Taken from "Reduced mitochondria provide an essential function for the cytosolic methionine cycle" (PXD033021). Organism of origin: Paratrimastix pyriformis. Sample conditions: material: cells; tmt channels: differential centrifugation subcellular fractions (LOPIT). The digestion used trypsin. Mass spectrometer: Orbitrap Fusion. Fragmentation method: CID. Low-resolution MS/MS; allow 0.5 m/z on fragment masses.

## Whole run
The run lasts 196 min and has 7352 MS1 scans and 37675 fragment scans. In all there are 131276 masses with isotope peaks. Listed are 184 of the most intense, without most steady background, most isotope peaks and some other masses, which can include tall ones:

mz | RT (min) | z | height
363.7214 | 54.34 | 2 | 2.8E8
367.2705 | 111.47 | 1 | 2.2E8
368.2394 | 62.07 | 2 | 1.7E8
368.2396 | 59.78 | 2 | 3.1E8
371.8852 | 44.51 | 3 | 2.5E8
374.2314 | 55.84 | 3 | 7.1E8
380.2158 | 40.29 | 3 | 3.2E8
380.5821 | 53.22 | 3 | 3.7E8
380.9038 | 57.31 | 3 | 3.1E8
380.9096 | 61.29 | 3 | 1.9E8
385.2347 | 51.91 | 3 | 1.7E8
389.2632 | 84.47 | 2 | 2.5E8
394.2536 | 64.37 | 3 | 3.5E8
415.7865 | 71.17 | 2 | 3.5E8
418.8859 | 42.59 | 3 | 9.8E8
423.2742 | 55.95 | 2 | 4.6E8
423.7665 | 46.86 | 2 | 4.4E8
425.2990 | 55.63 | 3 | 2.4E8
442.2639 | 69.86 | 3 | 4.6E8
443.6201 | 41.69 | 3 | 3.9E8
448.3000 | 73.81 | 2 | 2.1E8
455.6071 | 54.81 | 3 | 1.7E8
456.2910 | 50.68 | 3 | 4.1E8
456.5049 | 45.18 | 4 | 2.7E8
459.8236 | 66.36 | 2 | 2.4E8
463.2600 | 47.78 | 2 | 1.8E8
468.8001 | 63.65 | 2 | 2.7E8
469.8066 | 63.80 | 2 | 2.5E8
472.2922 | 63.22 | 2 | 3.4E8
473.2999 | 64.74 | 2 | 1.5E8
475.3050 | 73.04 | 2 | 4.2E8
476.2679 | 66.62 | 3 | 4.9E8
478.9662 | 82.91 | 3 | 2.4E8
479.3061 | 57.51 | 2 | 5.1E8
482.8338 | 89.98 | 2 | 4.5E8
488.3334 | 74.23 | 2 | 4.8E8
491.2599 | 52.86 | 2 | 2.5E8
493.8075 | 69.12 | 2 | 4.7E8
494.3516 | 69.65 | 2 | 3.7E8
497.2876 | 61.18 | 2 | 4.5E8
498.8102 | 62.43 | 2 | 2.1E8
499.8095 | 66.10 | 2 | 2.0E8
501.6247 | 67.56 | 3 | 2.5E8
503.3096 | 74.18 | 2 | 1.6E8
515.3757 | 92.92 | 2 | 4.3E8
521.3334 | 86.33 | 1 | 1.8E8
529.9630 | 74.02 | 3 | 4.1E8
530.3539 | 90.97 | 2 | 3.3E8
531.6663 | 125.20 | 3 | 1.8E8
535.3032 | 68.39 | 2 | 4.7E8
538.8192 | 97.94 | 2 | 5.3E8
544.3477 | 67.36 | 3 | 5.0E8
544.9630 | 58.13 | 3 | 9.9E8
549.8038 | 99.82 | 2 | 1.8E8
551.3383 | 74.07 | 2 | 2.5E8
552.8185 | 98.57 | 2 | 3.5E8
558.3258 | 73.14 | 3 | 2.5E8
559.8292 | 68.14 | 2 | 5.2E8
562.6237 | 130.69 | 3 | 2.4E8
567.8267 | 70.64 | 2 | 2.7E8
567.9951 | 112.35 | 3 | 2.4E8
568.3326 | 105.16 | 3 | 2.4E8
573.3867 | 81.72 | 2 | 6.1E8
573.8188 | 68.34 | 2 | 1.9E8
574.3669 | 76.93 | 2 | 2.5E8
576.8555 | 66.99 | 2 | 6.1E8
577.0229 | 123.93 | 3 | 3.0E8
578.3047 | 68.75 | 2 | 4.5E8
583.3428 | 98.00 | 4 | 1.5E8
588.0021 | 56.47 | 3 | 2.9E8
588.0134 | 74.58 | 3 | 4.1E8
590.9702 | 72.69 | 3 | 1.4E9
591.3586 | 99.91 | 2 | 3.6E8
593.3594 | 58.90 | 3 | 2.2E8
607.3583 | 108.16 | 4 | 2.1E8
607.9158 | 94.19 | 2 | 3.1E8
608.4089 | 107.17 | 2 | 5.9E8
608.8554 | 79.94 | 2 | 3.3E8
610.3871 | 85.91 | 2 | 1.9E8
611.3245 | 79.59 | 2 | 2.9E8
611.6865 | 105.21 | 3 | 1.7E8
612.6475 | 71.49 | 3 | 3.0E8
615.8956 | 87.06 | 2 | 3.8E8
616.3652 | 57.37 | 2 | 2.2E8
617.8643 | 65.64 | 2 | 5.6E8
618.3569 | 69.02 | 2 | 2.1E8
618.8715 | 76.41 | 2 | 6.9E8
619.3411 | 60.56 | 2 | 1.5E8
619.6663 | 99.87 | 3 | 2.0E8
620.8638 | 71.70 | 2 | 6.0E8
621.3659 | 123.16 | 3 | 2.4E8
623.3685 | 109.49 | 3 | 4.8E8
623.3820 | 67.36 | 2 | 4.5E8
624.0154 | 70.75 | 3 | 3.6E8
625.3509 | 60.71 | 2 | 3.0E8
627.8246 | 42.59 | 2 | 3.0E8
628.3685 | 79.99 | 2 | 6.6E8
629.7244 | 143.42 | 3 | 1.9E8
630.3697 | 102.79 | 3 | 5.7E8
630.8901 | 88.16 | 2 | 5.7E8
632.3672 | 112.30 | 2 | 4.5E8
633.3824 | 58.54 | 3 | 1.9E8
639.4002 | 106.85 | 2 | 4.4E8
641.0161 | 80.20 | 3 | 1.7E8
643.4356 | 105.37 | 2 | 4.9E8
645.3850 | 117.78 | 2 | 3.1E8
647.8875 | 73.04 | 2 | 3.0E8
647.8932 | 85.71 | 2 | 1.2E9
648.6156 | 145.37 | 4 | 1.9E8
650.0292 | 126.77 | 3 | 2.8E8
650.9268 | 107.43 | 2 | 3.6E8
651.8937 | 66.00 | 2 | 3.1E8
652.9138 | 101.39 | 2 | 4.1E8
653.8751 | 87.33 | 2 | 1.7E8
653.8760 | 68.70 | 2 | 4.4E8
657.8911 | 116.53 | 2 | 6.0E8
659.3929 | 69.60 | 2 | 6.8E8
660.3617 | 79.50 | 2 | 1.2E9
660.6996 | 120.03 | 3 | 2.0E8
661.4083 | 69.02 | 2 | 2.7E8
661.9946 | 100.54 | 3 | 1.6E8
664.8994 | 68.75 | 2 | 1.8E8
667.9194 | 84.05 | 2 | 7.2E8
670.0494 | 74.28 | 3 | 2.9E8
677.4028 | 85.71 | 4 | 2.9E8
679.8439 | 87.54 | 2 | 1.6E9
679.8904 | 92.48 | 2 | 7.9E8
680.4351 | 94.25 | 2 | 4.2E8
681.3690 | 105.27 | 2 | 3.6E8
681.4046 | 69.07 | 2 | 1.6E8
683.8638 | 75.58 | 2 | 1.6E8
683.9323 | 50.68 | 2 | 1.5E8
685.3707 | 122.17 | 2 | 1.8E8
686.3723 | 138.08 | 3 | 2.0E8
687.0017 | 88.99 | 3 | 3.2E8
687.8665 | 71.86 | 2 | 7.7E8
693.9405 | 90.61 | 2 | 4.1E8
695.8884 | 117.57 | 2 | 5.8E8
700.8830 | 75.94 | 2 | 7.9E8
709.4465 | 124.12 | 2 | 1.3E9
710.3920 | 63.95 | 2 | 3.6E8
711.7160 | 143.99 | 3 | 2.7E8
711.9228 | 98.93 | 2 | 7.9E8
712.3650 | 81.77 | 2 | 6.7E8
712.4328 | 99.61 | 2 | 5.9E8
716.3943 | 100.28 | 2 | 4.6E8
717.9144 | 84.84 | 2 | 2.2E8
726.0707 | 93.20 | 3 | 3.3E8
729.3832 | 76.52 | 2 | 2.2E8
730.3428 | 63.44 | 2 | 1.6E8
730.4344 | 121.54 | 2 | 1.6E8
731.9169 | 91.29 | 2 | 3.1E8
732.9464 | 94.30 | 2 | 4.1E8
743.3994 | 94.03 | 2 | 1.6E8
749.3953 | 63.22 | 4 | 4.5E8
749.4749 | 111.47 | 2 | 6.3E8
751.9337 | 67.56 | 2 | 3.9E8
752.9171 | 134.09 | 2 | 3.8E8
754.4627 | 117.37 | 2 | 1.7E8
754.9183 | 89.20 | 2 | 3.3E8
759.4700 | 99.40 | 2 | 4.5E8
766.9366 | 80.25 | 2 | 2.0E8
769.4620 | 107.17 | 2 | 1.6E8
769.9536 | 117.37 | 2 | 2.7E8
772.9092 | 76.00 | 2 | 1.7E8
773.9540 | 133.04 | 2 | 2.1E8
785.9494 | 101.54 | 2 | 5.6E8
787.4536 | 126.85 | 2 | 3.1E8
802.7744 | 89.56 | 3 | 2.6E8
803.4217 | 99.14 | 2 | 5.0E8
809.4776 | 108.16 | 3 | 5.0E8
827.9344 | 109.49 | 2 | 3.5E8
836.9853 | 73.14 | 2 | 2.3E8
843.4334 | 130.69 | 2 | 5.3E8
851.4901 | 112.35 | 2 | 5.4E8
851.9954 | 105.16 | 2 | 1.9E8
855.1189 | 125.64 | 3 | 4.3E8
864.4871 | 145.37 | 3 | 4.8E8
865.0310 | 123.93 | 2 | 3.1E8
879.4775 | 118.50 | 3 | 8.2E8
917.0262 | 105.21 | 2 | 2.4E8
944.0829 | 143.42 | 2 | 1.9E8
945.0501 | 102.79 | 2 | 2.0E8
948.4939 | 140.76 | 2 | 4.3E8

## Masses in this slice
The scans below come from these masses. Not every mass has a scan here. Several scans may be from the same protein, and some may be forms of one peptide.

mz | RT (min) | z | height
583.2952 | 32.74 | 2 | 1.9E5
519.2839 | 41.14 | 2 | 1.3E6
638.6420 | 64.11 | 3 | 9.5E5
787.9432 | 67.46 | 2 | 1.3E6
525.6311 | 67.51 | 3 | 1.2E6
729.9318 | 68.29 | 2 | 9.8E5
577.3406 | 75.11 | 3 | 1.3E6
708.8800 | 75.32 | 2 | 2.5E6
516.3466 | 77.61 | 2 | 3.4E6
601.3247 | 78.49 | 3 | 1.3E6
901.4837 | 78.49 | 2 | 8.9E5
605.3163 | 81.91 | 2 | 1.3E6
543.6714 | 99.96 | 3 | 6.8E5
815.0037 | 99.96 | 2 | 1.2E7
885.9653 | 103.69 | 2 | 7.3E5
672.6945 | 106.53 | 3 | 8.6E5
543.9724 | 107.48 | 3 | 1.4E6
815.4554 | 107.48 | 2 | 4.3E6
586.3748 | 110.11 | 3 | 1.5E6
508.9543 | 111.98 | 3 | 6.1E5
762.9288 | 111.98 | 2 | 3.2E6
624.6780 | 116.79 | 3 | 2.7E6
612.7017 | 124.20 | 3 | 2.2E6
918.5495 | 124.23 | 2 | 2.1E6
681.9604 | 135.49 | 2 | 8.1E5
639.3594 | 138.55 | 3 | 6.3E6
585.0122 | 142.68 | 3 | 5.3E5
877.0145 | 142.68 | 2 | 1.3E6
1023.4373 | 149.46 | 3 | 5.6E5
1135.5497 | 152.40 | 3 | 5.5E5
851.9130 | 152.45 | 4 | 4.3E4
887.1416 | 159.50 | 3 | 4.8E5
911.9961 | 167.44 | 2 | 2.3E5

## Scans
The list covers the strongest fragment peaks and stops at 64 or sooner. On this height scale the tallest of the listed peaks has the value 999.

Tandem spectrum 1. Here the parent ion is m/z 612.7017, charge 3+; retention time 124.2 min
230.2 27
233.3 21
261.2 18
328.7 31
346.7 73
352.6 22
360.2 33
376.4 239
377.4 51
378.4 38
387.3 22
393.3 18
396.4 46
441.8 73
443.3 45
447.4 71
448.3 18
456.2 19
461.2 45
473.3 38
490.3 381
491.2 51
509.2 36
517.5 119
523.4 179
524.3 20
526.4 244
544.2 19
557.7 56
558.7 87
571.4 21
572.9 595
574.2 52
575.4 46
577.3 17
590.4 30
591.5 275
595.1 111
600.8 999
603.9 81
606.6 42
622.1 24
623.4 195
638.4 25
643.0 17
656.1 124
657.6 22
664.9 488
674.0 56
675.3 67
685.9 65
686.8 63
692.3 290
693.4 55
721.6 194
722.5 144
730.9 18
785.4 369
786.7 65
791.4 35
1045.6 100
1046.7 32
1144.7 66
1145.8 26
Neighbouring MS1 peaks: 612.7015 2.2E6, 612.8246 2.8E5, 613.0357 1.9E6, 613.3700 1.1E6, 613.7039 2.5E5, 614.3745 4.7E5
Ions assigned: 572.9 b8^2, 664.9 b10-H2O^2, 490.3 y2, 785.4 b5, 692.3 y4, 591.5 y3, 526.4 y7^2, 376.4 y1, 623.4 b9^2, 523.4 b7^2, 517.5 y7-H2O^2, 1045.6 b7, 441.8 b6^2, 346.7 y4^2, 675.3 y4-NH3, 1144.7 b8, 674.0 b10^2, 693.4 y4 13C, 377.4 y1 13C, 491.2 y2 13C, 396.4 y5^2, 473.3 y2-NH3, 791.4 y5, 1046.7 b7 13C, 1145.8 b8 13C, 456.2 b2
Suggested sequence: [+229.1629]-LISLEPYVTTNK[+229.1629] [0.99]

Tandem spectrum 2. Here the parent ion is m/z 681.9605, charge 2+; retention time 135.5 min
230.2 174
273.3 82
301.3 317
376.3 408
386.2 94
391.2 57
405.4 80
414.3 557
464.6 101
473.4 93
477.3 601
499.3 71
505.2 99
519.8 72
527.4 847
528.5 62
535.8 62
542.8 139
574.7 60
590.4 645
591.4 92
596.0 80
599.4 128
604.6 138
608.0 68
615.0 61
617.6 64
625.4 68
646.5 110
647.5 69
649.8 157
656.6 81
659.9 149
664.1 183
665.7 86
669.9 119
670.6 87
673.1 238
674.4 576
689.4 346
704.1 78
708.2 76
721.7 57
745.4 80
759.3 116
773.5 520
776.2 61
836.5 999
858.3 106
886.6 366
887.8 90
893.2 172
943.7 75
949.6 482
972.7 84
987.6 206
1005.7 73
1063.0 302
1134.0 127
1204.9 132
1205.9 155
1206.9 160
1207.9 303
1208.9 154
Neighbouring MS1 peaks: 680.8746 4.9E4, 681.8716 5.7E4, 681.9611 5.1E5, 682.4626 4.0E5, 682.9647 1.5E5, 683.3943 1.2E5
Ions assigned: 836.5 y5, 527.4 b3, 590.4 y3, 477.3 y2, 674.4 b4, 414.3 b2, 773.5 b5, 949.6 y6, 376.3 y1, 886.6 b6, 689.4 y4, 301.3 b1, 673.1 p-H2O^2, 987.6 b7, 386.2 a2, 591.4 y3 13C, 273.3 a1, 499.3 a3, 528.5 b3 13C
Suggested sequence: [+229.1629]-ALLFVITK[+229.1629] [0.99]

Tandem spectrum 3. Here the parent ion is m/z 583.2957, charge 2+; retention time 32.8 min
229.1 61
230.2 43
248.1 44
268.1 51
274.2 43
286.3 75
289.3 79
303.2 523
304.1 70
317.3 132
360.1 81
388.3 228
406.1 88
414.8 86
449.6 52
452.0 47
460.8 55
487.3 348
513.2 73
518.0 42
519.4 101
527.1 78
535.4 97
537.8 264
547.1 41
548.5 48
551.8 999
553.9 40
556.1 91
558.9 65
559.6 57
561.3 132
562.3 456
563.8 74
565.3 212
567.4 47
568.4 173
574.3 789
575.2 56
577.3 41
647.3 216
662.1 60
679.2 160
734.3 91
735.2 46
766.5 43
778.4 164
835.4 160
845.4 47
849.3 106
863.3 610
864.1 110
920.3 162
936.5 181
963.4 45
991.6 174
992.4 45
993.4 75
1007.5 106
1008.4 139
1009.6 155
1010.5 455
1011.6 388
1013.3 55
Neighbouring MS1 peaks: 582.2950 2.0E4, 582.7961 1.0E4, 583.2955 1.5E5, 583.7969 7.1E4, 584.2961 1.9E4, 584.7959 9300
Ions assigned: 574.3 p-H2O^2, 863.3 b6, 303.2 y3, 487.3 b3, 388.3 b2, 647.3 b4, 991.6 b8, 778.4 y7, 920.3 b7, 679.2 y6, 835.4 a6, 317.3 b1, 849.3 y8, 519.4 y5, 734.3 b5, 360.1 a2, 289.3 a1, 229.1 y2-NH3, 662.1 y6-NH3, 845.4 b6-H2O, 735.2 b5 13C, 992.4 b8 13C
Suggested sequence: [+229.1629]-SAVC[+57.0215]SEGAR [0.99]

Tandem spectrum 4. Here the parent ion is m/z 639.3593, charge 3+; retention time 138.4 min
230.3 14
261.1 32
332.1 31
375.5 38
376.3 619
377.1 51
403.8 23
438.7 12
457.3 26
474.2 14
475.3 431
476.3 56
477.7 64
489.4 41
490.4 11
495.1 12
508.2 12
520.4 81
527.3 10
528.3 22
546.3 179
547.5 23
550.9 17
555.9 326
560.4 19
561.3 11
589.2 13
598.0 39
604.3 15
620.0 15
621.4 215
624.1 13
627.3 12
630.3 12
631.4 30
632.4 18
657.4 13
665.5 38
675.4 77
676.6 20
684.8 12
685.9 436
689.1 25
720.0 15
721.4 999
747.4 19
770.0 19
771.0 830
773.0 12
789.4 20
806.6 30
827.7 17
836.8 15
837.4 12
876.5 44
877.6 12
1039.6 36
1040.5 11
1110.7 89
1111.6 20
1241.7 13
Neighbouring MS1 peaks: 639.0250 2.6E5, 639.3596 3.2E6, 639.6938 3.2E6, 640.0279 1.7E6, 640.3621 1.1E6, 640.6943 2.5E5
Ions assigned: 721.4 b10^2, 771.0 b11^2, 376.3 y1, 685.9 b9^2, 475.3 y2, 555.9 b7^2, 621.4 b8^2, 546.3 y3, 1110.7 b7, 520.4 b6^2, 675.4 y4, 476.3 y2 13C, 876.5 b5, 1039.6 b6, 806.6 y5, 457.3 y2-H2O, 547.5 y3 13C, 403.8 y5^2, 528.3 y3-H2O, 676.6 y4 13C, 1111.6 b7 13C
Suggested sequence: [+229.1629]-LYQIEYAMEAVK[+229.1629] [0.99]

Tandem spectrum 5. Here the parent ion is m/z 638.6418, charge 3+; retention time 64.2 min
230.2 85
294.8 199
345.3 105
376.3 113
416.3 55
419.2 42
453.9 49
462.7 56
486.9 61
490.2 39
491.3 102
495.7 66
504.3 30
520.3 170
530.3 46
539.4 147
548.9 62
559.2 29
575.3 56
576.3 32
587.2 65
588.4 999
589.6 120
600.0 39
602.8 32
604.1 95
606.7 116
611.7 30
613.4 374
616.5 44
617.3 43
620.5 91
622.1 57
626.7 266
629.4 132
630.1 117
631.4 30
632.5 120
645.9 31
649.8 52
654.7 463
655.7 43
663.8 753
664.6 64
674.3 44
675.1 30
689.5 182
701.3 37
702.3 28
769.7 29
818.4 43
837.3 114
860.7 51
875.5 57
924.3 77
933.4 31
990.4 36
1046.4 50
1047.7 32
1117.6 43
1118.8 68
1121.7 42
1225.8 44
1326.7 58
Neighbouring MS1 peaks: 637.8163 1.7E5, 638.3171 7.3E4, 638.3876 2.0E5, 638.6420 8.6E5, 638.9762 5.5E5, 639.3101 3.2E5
Ions assigned: 588.4 y3, 663.8 b9^2, 654.7 b9-H2O^2, 613.4 b8^2, 294.8 y3^2, 689.5 y4, 520.3 b6^2, 539.4 y8^2, 837.3 b4, 376.3 y1, 345.3 y4^2, 491.3 y2, 620.5 y9^2, 924.3 b5, 495.7 y7^2, 548.9 b7^2, 1326.7 b9, 875.5 y6, 462.7 b5^2, 674.3 b3, 818.4 y5, 419.2 b4^2, 990.4 y7
Suggested sequence: [+229.1629]-HC[+57.0215]FYSN[+0.9840]GETPDK[+229.1629] [0.99]

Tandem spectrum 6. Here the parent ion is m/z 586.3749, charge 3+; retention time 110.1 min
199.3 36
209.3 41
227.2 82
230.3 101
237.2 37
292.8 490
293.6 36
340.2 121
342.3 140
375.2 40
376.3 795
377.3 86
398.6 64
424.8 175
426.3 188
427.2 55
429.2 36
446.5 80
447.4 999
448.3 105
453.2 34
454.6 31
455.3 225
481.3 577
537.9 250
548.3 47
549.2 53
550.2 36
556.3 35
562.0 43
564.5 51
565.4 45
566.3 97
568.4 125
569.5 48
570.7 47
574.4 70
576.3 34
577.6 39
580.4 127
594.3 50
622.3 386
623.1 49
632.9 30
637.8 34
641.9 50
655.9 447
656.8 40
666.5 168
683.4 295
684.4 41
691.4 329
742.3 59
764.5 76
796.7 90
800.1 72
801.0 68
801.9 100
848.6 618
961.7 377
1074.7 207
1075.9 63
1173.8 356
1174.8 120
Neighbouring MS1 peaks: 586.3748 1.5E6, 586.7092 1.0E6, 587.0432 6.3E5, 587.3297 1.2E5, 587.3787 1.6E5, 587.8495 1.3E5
Ions assigned: 447.4 y2, 376.3 y1, 848.6 b6, 481.3 b7^2, 292.8 y3^2, 655.9 b10^2, 622.3 b4, 961.7 b7, 1173.8 b9, 691.4 b11^2, 683.4 y4, 537.9 b8^2, 455.3 y6^2, 1074.7 b8, 426.3 b2, 424.8 b6^2, 666.5 y10^2 or y4-NH3, 342.3 y4^2, 580.4 p-H2O^3, 568.4 y8^2, 1174.8 b9 13C, 448.3 y2 13C, 566.3 y3-H2O, 796.7 y5, 377.3 y1 13C, 1075.9 b8 13C, 427.2 b2 13C, 623.1 b4 13C, 684.4 y4 13C
Suggested sequence: [+229.1629]-PVPVPELLVHAK[+229.1629] [0.99]

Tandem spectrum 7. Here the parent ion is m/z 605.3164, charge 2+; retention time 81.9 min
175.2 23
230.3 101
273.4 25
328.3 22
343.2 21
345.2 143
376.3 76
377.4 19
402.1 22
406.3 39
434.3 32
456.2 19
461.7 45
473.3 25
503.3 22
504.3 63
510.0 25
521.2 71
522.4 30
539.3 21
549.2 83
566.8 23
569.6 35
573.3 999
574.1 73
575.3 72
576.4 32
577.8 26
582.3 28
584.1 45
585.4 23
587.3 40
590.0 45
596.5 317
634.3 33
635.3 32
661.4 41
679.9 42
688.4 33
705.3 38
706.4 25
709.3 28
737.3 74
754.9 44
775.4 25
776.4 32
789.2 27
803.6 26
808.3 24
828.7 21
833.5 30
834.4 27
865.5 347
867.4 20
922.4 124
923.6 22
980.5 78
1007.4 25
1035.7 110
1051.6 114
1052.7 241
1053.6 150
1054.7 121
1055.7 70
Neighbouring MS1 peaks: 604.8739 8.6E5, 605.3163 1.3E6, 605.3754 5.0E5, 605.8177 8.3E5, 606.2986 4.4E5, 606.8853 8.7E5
Ions assigned: 865.5 y8, 596.5 p-H2O^2, 345.2 b1 or y3, 922.4 b7, 1035.7 b8, 549.2 b3, 737.3 b5, 521.2 a3, 661.4 y6, 587.3 y5-NH3, 473.3 y4, 175.2 y1, 328.3 y3-NH3, 402.1 b2, 923.6 b7 13C, 456.2 y4-NH3
Suggested sequence: [+229.1629]-DGFGMQGLR [0.99]

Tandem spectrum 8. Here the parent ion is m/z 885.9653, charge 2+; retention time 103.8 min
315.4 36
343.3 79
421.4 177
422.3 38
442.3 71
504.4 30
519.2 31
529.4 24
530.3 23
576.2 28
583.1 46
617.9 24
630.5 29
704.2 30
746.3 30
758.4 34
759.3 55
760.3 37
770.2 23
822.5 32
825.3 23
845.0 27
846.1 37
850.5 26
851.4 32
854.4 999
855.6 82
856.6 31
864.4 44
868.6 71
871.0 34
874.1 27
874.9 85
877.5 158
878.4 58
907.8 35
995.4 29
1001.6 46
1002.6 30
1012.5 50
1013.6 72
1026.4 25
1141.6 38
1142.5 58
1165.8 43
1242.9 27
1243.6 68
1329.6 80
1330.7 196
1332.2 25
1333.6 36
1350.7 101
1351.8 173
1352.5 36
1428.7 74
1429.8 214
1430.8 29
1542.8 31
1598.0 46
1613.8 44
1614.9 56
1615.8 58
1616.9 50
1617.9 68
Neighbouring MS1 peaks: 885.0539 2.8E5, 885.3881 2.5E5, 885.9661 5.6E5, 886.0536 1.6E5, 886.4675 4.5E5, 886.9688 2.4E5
Ions assigned: 421.4 y3, 1350.7 b10, 1329.6 y11, 343.3 b1, 1428.7 y12, 442.3 b2, 759.3 b5, 1012.5 y8, 1001.6 b7, 1141.6 y9, 422.3 y3 13C, 315.4 a1, 1333.6 b10-NH3, 1002.6 b7 13C, 630.5 b4, 529.4 b3
Suggested sequence: [+229.1629]-IVSTEQNYADFVR [0.99]

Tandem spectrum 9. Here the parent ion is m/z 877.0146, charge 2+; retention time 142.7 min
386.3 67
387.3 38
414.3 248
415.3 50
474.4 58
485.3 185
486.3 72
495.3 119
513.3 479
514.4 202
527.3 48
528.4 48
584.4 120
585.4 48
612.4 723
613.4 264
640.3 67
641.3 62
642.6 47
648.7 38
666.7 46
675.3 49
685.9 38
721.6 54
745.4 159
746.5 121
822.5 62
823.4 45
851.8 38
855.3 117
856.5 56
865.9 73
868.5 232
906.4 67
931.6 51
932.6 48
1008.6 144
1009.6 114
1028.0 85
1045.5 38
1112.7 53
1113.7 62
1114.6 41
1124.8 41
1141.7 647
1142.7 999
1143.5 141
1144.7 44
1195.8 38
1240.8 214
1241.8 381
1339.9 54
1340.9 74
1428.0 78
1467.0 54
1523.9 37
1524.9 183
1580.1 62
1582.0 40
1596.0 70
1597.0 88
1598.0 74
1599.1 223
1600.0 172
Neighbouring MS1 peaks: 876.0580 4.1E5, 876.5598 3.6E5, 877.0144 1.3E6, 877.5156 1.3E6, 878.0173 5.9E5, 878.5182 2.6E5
Ions assigned: 612.4 b4, 1141.7 y10, 513.3 b3, 613.4 b4 13C, 414.3 b2, 1240.8 y11, 514.4 b3 13C, 485.3 a3, 745.4 y6, 1008.6 b8, 584.4 a4, 495.3 b3-H2O, 1009.6 b8 13C, 386.3 a2, 822.5 b6, 1339.9 y12, 931.6 y8, 415.3 b2 13C, 387.3 y3
Suggested sequence: [+229.1629]-PSVVPIGEWTAVLR [0.90]

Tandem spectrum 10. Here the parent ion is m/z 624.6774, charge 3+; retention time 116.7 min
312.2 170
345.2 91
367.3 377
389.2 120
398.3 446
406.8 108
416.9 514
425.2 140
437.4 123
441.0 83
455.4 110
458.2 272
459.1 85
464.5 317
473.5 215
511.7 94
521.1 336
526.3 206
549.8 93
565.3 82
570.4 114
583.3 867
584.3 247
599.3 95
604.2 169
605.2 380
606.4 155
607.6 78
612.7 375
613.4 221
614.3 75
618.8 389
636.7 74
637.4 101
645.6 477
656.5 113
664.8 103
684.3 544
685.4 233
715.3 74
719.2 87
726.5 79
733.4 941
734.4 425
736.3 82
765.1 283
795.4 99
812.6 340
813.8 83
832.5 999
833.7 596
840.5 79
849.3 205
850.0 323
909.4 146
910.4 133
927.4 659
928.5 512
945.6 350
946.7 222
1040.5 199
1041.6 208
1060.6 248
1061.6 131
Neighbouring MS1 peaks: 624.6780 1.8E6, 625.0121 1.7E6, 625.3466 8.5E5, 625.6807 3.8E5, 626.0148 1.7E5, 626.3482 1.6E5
Ions assigned: 832.5 b5, 733.4 b4, 583.3 y5, 927.4 y8, 684.3 y6, 645.6 b9^2, 734.4 b4 13C, 618.8 p-H2O^3, 605.2 b3, 945.6 b6, 521.1 y9^2, 464.5 y8^2, 458.2 b2, 1060.6 b7, 584.3 y5 13C, 685.4 y6 13C, 946.7 b6 13C, 526.3 y4, 1040.5 y9, 312.2 y2, 606.4 b3 13C, 909.4 y8-H2O, 425.2 y3, 1061.6 b7 13C, 570.4 y10^2, 455.4 y8-H2O^2, 406.8 y7^2, 664.8 b10-H2O^2, 795.4 y7-NH3, 345.2 b1, 459.1 b2 13C, 565.3 y5-H2O, 840.5 b13-H2O^2
Suggested sequence: [+229.1629]-DIFQVIDQTGTLHR [0.99]

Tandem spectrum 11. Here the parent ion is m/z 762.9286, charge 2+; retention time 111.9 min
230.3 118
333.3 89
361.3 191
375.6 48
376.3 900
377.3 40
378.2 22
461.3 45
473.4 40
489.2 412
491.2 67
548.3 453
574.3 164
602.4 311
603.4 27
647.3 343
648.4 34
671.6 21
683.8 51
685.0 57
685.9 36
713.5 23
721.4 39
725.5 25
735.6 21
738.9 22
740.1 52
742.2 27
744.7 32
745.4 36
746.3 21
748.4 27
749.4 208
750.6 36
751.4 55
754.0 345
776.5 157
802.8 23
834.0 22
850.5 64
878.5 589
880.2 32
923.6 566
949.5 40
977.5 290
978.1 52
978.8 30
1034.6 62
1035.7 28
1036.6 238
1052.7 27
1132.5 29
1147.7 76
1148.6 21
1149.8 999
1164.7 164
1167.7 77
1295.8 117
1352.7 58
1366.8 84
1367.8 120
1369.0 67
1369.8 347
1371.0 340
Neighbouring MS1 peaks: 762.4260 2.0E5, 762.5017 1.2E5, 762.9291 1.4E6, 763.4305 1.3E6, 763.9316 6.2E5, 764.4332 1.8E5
Ions assigned: 1149.8 b8, 376.3 y1, 878.5 b5, 923.6 y6, 548.3 y3, 489.2 b2, 754.0 p-H2O^2, 647.3 y4, 602.4 b3, 977.5 b6, 1036.6 y7, 749.4 b4, 361.3 b1, 574.3 a3, 1164.7 y8, 776.5 y5, 333.3 a1, 1147.7 y8-NH3, 491.2 y2, 850.5 a5, 1034.6 b7, 461.3 a2, 377.3 y1 13C, 473.4 y2-H2O, 750.6 b4 13C, 648.4 y4 13C, 1132.5 b8-NH3, 1035.7 b7 13C, 603.4 b3 13C, 1148.6 y8-NH3 13C
Suggested sequence: [+229.1629]-MQIFEVGDK[+229.1629] [0.99]

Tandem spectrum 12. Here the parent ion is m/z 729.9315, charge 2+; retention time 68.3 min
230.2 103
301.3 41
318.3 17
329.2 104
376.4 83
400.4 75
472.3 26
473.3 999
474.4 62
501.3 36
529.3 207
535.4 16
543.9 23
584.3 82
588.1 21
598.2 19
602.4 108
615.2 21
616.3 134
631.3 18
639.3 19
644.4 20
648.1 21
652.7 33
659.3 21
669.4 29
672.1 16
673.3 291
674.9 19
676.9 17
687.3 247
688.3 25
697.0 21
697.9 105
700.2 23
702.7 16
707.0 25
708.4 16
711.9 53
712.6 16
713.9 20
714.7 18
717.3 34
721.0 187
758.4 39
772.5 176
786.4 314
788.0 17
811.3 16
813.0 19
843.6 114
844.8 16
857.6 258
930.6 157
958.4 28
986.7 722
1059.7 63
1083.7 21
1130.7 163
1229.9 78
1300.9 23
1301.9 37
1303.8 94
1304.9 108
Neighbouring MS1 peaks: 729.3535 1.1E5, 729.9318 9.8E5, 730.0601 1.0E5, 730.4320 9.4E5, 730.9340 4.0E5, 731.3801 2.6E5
Ions assigned: 473.3 y2, 986.7 b8, 786.4 b6, 673.3 y4, 857.6 b7, 687.3 b5, 529.3 b3, 721.0 p-H2O^2, 772.5 y5, 1130.7 y9, 930.6 y7, 616.3 b4, 843.6 y6, 602.4 y3, 329.2 b1, 376.4 y1, 400.4 b2, 1059.7 y8, 474.4 y2 13C, 301.3 a1, 501.3 a3, 669.4 b5-H2O, 688.3 b5 13C, 1083.7 b9, 659.3 a5
Suggested sequence: [+229.1629]-VAESAVAEPK[+229.1629] [0.99]

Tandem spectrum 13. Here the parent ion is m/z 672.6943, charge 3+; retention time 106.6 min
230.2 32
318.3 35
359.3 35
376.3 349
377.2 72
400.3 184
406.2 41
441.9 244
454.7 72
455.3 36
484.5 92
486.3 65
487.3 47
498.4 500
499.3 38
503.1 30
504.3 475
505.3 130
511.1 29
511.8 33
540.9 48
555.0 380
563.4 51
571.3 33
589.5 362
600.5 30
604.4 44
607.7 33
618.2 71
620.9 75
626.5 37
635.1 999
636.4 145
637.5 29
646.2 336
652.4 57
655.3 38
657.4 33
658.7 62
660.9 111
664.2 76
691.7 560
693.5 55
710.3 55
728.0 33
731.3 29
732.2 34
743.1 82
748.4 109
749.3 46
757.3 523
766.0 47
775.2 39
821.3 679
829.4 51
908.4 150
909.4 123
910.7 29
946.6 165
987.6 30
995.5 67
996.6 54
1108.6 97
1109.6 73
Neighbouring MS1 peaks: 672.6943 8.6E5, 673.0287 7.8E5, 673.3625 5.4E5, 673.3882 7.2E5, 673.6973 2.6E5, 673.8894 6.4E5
Ions assigned: 635.1 b9^2 or y3, 821.3 b12^2, 691.7 b10^2, 757.3 b11^2, 498.4 b7^2, 504.3 y2, 555.0 b8^2, 376.3 y1, 441.9 b6^2, 908.4 y5, 505.3 y2 13C, 748.4 y4, 1108.6 b8, 1109.6 b8 13C, 454.7 y5^2, 377.2 y1 13C, 995.5 b7, 486.3 y2-H2O, 996.6 b7 13C, 749.3 y4 13C
Suggested sequence: [+229.1629]-GHEEEALIC[+57.0215]LMQK[+229.1629] [0.99]

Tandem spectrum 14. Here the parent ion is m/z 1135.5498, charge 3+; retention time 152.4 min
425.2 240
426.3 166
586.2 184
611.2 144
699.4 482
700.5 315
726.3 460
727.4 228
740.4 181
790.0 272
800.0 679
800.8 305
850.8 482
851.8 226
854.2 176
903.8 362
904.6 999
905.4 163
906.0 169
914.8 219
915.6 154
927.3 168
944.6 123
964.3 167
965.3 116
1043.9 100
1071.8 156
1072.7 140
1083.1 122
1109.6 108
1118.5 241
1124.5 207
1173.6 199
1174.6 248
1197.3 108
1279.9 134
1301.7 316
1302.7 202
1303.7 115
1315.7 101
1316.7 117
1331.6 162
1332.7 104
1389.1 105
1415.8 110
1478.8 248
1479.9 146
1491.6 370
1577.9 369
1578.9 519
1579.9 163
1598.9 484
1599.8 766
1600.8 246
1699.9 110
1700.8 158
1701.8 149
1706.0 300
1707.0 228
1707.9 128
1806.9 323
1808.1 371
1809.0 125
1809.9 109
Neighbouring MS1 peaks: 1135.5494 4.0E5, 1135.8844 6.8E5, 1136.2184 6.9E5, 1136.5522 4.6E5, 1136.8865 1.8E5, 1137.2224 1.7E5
Ions assigned: 800.0 y13^2, 1598.9 y13, 699.4 b4, 850.8 y14^2, 726.3 y5, 1808.1 b13 13C, 1577.9 b11, 903.8 b13^2, 1806.9 b13, 1301.7 y10, 1706.0 b12, 1478.8 b10, 425.2 y3, 727.4 y5 13C, 1707.0 b12 13C, 914.8 y15^2, 1302.7 y10 13C, 1173.6 y9, 964.3 y16^2, 1071.8 b7, 1479.9 b10 13C, 611.2 y4, 1699.9 y14, 1389.1 b22-H2O^2, 1315.7 b9
Suggested sequence: [+229.1629]-LQDLPFQDEYVQTPSLQC[+57.0215]SSIDWSYR [0.99]

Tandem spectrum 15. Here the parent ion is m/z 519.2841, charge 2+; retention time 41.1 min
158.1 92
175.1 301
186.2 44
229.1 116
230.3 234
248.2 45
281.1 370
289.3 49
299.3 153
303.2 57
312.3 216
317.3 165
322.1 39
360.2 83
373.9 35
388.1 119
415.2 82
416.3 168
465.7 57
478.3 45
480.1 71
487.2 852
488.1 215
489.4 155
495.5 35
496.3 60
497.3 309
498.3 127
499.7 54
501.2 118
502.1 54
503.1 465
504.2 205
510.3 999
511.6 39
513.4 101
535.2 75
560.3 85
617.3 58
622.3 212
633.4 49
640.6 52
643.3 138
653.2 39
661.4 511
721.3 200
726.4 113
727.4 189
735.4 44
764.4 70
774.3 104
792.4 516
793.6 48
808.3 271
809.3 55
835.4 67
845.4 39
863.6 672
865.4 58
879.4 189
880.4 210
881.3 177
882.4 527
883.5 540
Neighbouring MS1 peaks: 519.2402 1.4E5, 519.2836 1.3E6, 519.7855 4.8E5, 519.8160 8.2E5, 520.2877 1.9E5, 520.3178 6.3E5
Ions assigned: 510.3 p-H2O^2, 863.6 b7, 792.4 b6, 661.4 b5, 503.1 b3, 175.1 y1, 622.3 y6, 504.2 b3 13C, 721.3 y7, 416.3 b2, 317.3 b1, 643.3 b5-H2O, 388.1 a2, 229.1 y2-NH3, 774.3 b6-H2O, 158.1 y1-NH3, 560.3 b4, 360.2 y3-NH3, 535.2 y5, 764.4 a6, 289.3 a1, 633.4 a5, 478.3 y4, 845.4 b7-H2O
Suggested sequence: [+229.1629]-SVSGTMAR [0.99]

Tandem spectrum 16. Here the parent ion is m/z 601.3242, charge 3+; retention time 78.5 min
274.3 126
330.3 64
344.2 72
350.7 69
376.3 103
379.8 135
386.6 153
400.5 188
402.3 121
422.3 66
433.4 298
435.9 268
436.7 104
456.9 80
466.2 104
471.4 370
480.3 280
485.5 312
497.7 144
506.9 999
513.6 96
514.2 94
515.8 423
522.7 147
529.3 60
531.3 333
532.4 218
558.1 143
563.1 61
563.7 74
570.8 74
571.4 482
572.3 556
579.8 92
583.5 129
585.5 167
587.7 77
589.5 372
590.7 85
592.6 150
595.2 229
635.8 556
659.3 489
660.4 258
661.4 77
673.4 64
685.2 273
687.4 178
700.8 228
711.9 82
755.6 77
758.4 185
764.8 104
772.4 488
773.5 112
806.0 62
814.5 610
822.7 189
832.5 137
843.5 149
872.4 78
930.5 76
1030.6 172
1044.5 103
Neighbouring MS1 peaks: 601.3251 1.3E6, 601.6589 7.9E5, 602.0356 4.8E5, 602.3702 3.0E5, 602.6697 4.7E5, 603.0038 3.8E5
Ions assigned: 506.9 b8-H2O^2, 814.5 b13^2, 572.3 b9^2, 659.3 y5, 772.4 y6, 515.8 b8^2, 471.4 b7-H2O^2, 531.3 y4, 480.3 b7^2, 660.4 y5 13C, 700.8 b11^2, 758.4 b5, 687.4 b4, 1030.6 b8, 843.5 y7, 522.7 y9^2, 274.3 y2, 402.3 y3, 773.5 y6 13C, 764.8 b12^2, 1044.5 y9, 456.9 y8-H2O^2, 872.4 b6, 930.5 y8, 422.3 y7^2, 330.3 y5^2
Suggested sequence: [+229.1629]-TLNEANSALQEQVR [0.99]

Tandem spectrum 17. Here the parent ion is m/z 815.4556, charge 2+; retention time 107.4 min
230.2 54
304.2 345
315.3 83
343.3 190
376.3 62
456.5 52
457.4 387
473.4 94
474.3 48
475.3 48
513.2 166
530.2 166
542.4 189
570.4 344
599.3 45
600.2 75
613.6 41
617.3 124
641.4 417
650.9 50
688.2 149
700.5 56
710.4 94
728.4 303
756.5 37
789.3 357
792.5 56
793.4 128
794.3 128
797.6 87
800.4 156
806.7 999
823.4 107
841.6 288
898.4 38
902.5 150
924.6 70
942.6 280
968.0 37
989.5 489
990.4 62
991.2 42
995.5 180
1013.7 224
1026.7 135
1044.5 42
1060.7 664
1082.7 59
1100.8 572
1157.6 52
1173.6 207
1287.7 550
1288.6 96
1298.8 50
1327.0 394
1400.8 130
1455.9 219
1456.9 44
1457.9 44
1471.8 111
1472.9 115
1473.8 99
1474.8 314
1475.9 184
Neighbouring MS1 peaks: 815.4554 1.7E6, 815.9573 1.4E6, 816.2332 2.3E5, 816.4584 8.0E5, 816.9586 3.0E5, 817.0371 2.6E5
Ions assigned: 806.7 p-H2O^2, 1060.7 y10, 1100.8 b9, 1287.7 y12, 989.5 y9, 641.4 b4, 1327.0 b11, 457.4 b2, 789.3 y7, 304.2 y2, 570.4 b3, 728.4 b5, 841.6 b6, 942.6 b7, 1013.7 b8, 1455.9 b12, 1173.6 y11, 343.3 b1, 542.4 a3, 530.2 y4, 513.2 y4-NH3, 902.5 y8, 688.2 y6, 617.3 y5, 1288.6 y12 13C, 710.4 b5-H2O, 315.3 a1, 600.2 y5-NH3, 924.6 b7-H2O, 990.4 y9 13C, 1082.7 b9-H2O, 700.5 a5, 1298.8 a11, 599.3 y5-H2O, 1456.9 b12 13C
Suggested sequence: [+229.1629]-LNLASLTASPEER [0.99]

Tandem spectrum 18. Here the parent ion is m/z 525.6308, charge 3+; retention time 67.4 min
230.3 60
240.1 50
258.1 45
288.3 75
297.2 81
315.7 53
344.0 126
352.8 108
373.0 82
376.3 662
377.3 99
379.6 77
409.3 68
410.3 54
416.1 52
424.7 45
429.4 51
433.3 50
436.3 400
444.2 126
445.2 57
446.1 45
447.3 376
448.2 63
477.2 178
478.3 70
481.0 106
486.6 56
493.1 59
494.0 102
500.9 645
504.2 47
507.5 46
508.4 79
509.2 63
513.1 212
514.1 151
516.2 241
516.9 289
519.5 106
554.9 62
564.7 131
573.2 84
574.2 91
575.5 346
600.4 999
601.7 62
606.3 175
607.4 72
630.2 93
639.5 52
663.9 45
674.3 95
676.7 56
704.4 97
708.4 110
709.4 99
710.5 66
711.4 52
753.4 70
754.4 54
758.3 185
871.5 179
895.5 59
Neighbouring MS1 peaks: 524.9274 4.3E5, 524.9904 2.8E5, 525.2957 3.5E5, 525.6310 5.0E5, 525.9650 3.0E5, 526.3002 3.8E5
Ions assigned: 600.4 b9^2, 376.3 y1, 500.9 b7^2, 436.3 b6^2, 447.3 y2, 575.5 y3, 758.3 b5, 871.5 b6, 352.8 y4^2, 377.3 y1 13C, 704.4 y4, 630.2 b4, 573.2 y8^2, 379.6 b5^2, 409.3 y5^2, 448.2 y2 13C
Suggested sequence: [+229.1629]-EAAEQIEQAK[+229.1629] [0.99]

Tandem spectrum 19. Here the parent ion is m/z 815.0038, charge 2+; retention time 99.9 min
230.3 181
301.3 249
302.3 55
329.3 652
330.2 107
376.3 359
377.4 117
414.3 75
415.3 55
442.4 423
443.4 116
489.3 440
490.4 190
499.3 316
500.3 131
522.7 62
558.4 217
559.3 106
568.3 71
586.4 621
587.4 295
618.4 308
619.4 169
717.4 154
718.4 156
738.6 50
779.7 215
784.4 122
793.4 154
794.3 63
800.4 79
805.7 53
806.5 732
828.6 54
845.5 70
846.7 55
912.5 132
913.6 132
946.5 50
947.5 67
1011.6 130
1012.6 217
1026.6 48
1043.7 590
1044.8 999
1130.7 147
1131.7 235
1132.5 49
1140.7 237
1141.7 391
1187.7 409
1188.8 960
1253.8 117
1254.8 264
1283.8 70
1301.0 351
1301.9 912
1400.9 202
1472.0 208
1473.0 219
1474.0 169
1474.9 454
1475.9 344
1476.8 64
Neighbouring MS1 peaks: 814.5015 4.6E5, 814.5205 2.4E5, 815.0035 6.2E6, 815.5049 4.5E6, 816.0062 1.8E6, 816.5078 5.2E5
Ions assigned: 329.3 b1, 586.4 b4, 1043.7 y7, 489.3 y2, 442.4 b2, 1187.7 y9, 376.3 y1, 1301.0 y10, 499.3 b3, 618.4 y3, 587.4 b4 13C, 301.3 a1, 1140.7 b9, 558.4 a4, 490.4 y2 13C, 717.4 y4, 1130.7 y8, 912.5 b7, 500.3 b3 13C, 1011.6 b8, 784.4 b6, 1253.8 b10, 377.4 y1 13C, 443.4 b2 13C, 414.3 a2, 568.3 b4-H2O, 845.5 y5, 1283.8 y10-NH3, 828.6 y5-NH3, 946.5 y6, 1026.6 y7-NH3
Suggested sequence: [+229.1629]-VIGSPTQVELK[+229.1629] [0.99]

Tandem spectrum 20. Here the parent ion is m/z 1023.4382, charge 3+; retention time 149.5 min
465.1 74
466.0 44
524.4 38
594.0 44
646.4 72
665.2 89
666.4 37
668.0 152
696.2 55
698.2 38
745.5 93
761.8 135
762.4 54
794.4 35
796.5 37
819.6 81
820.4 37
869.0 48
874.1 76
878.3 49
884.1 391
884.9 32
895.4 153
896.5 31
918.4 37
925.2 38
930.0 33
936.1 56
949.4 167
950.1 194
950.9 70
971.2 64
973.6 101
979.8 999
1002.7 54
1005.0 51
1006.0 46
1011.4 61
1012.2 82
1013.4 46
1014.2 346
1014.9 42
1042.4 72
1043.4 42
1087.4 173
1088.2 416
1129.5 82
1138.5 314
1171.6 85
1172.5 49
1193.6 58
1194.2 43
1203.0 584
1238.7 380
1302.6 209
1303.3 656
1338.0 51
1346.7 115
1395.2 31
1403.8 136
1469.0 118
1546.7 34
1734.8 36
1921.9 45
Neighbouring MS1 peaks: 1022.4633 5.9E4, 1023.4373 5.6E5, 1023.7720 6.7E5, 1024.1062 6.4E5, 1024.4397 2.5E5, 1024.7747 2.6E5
Ions assigned: no assignments
Suggested sequence: not identified

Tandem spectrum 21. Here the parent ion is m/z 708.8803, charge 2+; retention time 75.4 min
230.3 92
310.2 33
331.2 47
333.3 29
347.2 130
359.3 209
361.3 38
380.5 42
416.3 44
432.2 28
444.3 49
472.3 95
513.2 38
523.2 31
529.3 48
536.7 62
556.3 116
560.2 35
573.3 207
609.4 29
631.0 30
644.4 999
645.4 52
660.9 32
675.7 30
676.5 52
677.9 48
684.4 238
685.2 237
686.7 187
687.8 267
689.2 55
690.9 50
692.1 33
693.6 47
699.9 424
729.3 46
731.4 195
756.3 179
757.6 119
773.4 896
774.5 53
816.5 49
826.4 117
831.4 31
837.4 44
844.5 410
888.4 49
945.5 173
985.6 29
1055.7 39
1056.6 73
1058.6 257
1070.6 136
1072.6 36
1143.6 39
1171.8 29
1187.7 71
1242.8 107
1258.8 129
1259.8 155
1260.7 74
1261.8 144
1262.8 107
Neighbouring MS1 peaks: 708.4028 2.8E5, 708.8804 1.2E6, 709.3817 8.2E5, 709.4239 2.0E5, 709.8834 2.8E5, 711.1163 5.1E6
Ions assigned: 644.4 b4, 773.4 y7, 699.9 p-H2O^2, 844.5 b6, 1058.6 y10, 359.3 b1, 573.3 y5, 731.4 b5, 756.3 y7-NH3, 945.5 y9, 1070.6 b8, 347.2 y3, 826.4 b6-H2O, 556.3 y5-NH3, 1242.8 b10, 472.3 b2, 774.5 y7 13C, 645.4 b4 13C, 888.4 y8, 816.5 a6, 444.3 a2, 529.3 b3, 331.2 a1, 1143.6 a9
Suggested sequence: [+229.1629]-ELGDSIPETAR [0.99]

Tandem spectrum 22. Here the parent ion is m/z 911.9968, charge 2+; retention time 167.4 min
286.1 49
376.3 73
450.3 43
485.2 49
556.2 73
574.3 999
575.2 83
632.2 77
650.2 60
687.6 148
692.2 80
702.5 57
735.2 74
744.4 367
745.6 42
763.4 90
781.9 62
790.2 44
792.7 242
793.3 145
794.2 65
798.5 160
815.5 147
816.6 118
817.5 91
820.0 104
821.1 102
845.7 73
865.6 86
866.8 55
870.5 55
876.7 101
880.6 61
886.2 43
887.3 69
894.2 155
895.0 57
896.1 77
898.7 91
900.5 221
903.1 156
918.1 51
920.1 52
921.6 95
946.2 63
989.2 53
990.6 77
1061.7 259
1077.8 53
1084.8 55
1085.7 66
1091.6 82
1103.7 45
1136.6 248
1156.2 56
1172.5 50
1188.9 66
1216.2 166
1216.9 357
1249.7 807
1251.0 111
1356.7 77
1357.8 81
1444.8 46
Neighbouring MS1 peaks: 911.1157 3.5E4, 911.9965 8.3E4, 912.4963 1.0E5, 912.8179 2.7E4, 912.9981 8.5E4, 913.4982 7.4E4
Ions assigned: 574.3 y3, 1249.7 b12, 744.4 y5, 1061.7 b10-H2O, 1136.6 b11, 798.5 y6-NH3, 903.1 p-H2O^2, 687.6 y4, 815.5 y6, 921.6 b8, 763.4 b6, 575.2 y3 13C, 990.6 b9-H2O, 632.2 b5-H2O, 376.3 y1, 650.2 b5, 485.2 b4-H2O
Suggested sequence: [+42.0106]-MDITFLGTSAGLPTK[+229.1629] [0.99]

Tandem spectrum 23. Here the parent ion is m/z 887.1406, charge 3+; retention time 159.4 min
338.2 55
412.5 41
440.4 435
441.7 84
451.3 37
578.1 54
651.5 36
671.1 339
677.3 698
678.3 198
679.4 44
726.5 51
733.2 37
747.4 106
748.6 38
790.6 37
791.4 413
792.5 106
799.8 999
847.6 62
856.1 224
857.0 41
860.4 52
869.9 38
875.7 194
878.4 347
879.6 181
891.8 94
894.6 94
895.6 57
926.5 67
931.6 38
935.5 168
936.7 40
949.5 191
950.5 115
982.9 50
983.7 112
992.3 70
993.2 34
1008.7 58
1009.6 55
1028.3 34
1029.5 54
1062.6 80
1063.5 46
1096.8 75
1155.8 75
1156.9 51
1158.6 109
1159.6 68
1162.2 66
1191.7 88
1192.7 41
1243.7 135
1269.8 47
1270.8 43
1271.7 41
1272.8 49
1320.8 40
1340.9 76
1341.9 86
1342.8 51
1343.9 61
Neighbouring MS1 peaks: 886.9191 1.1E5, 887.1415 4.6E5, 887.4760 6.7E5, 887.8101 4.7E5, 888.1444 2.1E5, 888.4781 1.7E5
Ions assigned: 799.8 b12^2, 677.3 y5, 440.4 b2, 791.4 y6, 878.4 y7, 671.1 b10^2, 856.1 b13^2, 678.3 y5 13C, 949.5 y8, 935.5 b15^2, 950.5 y8 13C, 747.4 b5, 792.5 y6 13C, 891.8 b14^2, 894.6 b6, 1191.7 y10, 1062.6 y9, 1340.9 b10, 1155.8 b8, 1008.7 b7, 895.6 b6 13C, 338.2 y2, 1156.9 b8 13C, 1269.8 b9, 1063.5 y9 13C, 1270.8 b9 13C, 1192.7 y10 13C, 748.6 b5 13C, 451.3 y3
Suggested sequence: [+229.1629]-PLPPLFNFNAQELASNPELYR [0.99]

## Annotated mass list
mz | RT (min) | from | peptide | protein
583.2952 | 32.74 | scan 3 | [+229.1629]-SAVC[+57.0215]SEGAR | Transcription elongation factor SPT5 (A0ABQ8U7U9)
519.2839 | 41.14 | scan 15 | [+229.1629]-SVSGTMAR | Transcription elongation factor SPT5 (A0ABQ8U7U9)
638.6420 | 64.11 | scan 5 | [+229.1629]-HC[+57.0215]FYSN[+0.9840]GETPDK[+229.1629] | Glycogen synthase kinase-3 beta (A0ABQ8UA18)
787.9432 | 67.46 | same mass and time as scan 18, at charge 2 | [+229.1629]-EAAEQIEQAK[+229.1629] | TRAF-type domain-containing protein (A0ABQ8U5P1)
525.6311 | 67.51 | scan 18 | [+229.1629]-EAAEQIEQAK[+229.1629] | TRAF-type domain-containing protein (A0ABQ8U5P1)
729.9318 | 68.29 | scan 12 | [+229.1629]-VAESAVAEPK[+229.1629] | Transcription elongation factor SPT5 (A0ABQ8U7U9)
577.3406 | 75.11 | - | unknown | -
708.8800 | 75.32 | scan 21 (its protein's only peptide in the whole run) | [+229.1629]-ELGDSIPETAR | ubiquitinyl hydrolase 1 (A0ABQ8UDX2) (rests on one peptide)
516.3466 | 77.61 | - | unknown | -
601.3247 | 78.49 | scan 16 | [+229.1629]-TLNEANSALQEQVR | TRAF-type domain-containing protein (A0ABQ8U5P1)
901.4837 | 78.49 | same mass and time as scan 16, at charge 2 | [+229.1629]-TLNEANSALQEQVR | TRAF-type domain-containing protein (A0ABQ8U5P1)
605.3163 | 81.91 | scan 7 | [+229.1629]-DGFGMQGLR | UvrD-like helicase ATP-binding domain-containing protein (A0ABQ8UC03)
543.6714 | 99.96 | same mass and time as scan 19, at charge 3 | [+229.1629]-VIGSPTQVELK[+229.1629] | Glycogen synthase kinase-3 beta (A0ABQ8UA18)
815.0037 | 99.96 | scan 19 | [+229.1629]-VIGSPTQVELK[+229.1629] | Glycogen synthase kinase-3 beta (A0ABQ8UA18)
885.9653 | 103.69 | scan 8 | [+229.1629]-IVSTEQNYADFVR | UvrD-like helicase ATP-binding domain-containing protein (A0ABQ8UC03)
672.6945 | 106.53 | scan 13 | [+229.1629]-GHEEEALIC[+57.0215]LMQK[+229.1629] | Transcription elongation factor SPT5 (A0ABQ8U7U9)
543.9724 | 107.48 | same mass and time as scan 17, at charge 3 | [+229.1629]-LNLASLTASPEER | Transcription elongation factor SPT5 (A0ABQ8U7U9)
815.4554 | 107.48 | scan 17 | [+229.1629]-LNLASLTASPEER | Transcription elongation factor SPT5 (A0ABQ8U7U9)
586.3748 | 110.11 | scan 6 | [+229.1629]-PVPVPELLVHAK[+229.1629] | Rho GTPase activation protein (A0ABQ8UBS4)
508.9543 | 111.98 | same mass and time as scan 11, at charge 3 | [+229.1629]-MQIFEVGDK[+229.1629] | Transcription elongation factor SPT5 (A0ABQ8U7U9)
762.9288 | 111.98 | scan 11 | [+229.1629]-MQIFEVGDK[+229.1629] | Transcription elongation factor SPT5 (A0ABQ8U7U9)
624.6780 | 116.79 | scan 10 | [+229.1629]-DIFQVIDQTGTLHR | Transcription elongation factor SPT5 (A0ABQ8U7U9)
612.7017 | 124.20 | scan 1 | [+229.1629]-LISLEPYVTTNK[+229.1629] | Rho GTPase activation protein (A0ABQ8UBS4)
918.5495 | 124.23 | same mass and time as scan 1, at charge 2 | [+229.1629]-LISLEPYVTTNK[+229.1629] | Rho GTPase activation protein (A0ABQ8UBS4)
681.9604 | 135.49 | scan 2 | [+229.1629]-ALLFVITK[+229.1629] | Transcription elongation factor SPT5 (A0ABQ8U7U9)
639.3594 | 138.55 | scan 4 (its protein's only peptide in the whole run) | [+229.1629]-LYQIEYAMEAVK[+229.1629] | Proteasome subunit alpha type (A0ABQ8UI99) (rests on one peptide)
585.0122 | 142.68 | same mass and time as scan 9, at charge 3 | [+229.1629]-PSVVPIGEWTAVLR | Transcription elongation factor SPT5 (A0ABQ8U7U9)
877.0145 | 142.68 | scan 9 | [+229.1629]-PSVVPIGEWTAVLR | Transcription elongation factor SPT5 (A0ABQ8U7U9)
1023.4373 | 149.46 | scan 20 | unknown | -
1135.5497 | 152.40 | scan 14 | [+229.1629]-LQDLPFQDEYVQTPSLQC[+57.0215]SSIDWSYR | UvrD-like helicase ATP-binding domain-containing protein (A0ABQ8UC03)
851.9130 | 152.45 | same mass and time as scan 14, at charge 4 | [+229.1629]-LQDLPFQDEYVQTPSLQC[+57.0215]SSIDWSYR | UvrD-like helicase ATP-binding domain-containing protein (A0ABQ8UC03)
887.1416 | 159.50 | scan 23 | [+229.1629]-PLPPLFNFNAQELASNPELYR | Glycogen synthase kinase-3 beta (A0ABQ8UA18)
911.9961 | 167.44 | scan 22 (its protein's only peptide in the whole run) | [+42.0106]-MDITFLGTSAGLPTK[+229.1629] | Zinc phosphodiesterase ELAC protein 1 (A0ABQ8UGS1) (rests on one peptide)

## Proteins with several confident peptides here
- Scans 1 and 6: 2 peptides of Rho GTPase activation protein (PAPYR_9731, A0ABQ8UBS4). These scans cover residues 195-206 and 469-480 of its 561 residues.
- Scans 2, 3, 9, 10, 11, 12, 13, 15 and 17: 9 peptides of Transcription elongation factor SPT5 (PAPYR_9632, A0ABQ8U7U9). These scans cover residues 117-129, 144-152, 180-193, 239-251, 341-350, 377-385, 519-532, 682-689 and 704-711 of its 1133 residues.
- Scans 5, 19 and 23: 3 peptides of Glycogen synthase kinase-3 beta (PAPYR_8683, A0ABQ8UA18). These scans cover residues 114-125, 288-298 and 371-391 of its 2411 residues.
- Scans 7, 8 and 14: 3 peptides of UvrD-like helicase ATP-binding domain-containing protein (PAPYR_7829, A0ABQ8UC03). These scans cover residues 49-74, 182-190 and 225-237 of its 1579 residues.
- Scans 16 and 18: 2 peptides of TRAF-type domain-containing protein (PAPYR_11366, A0ABQ8U5P1). These scans cover residues 333-342 and 381-394 of its 559 residues.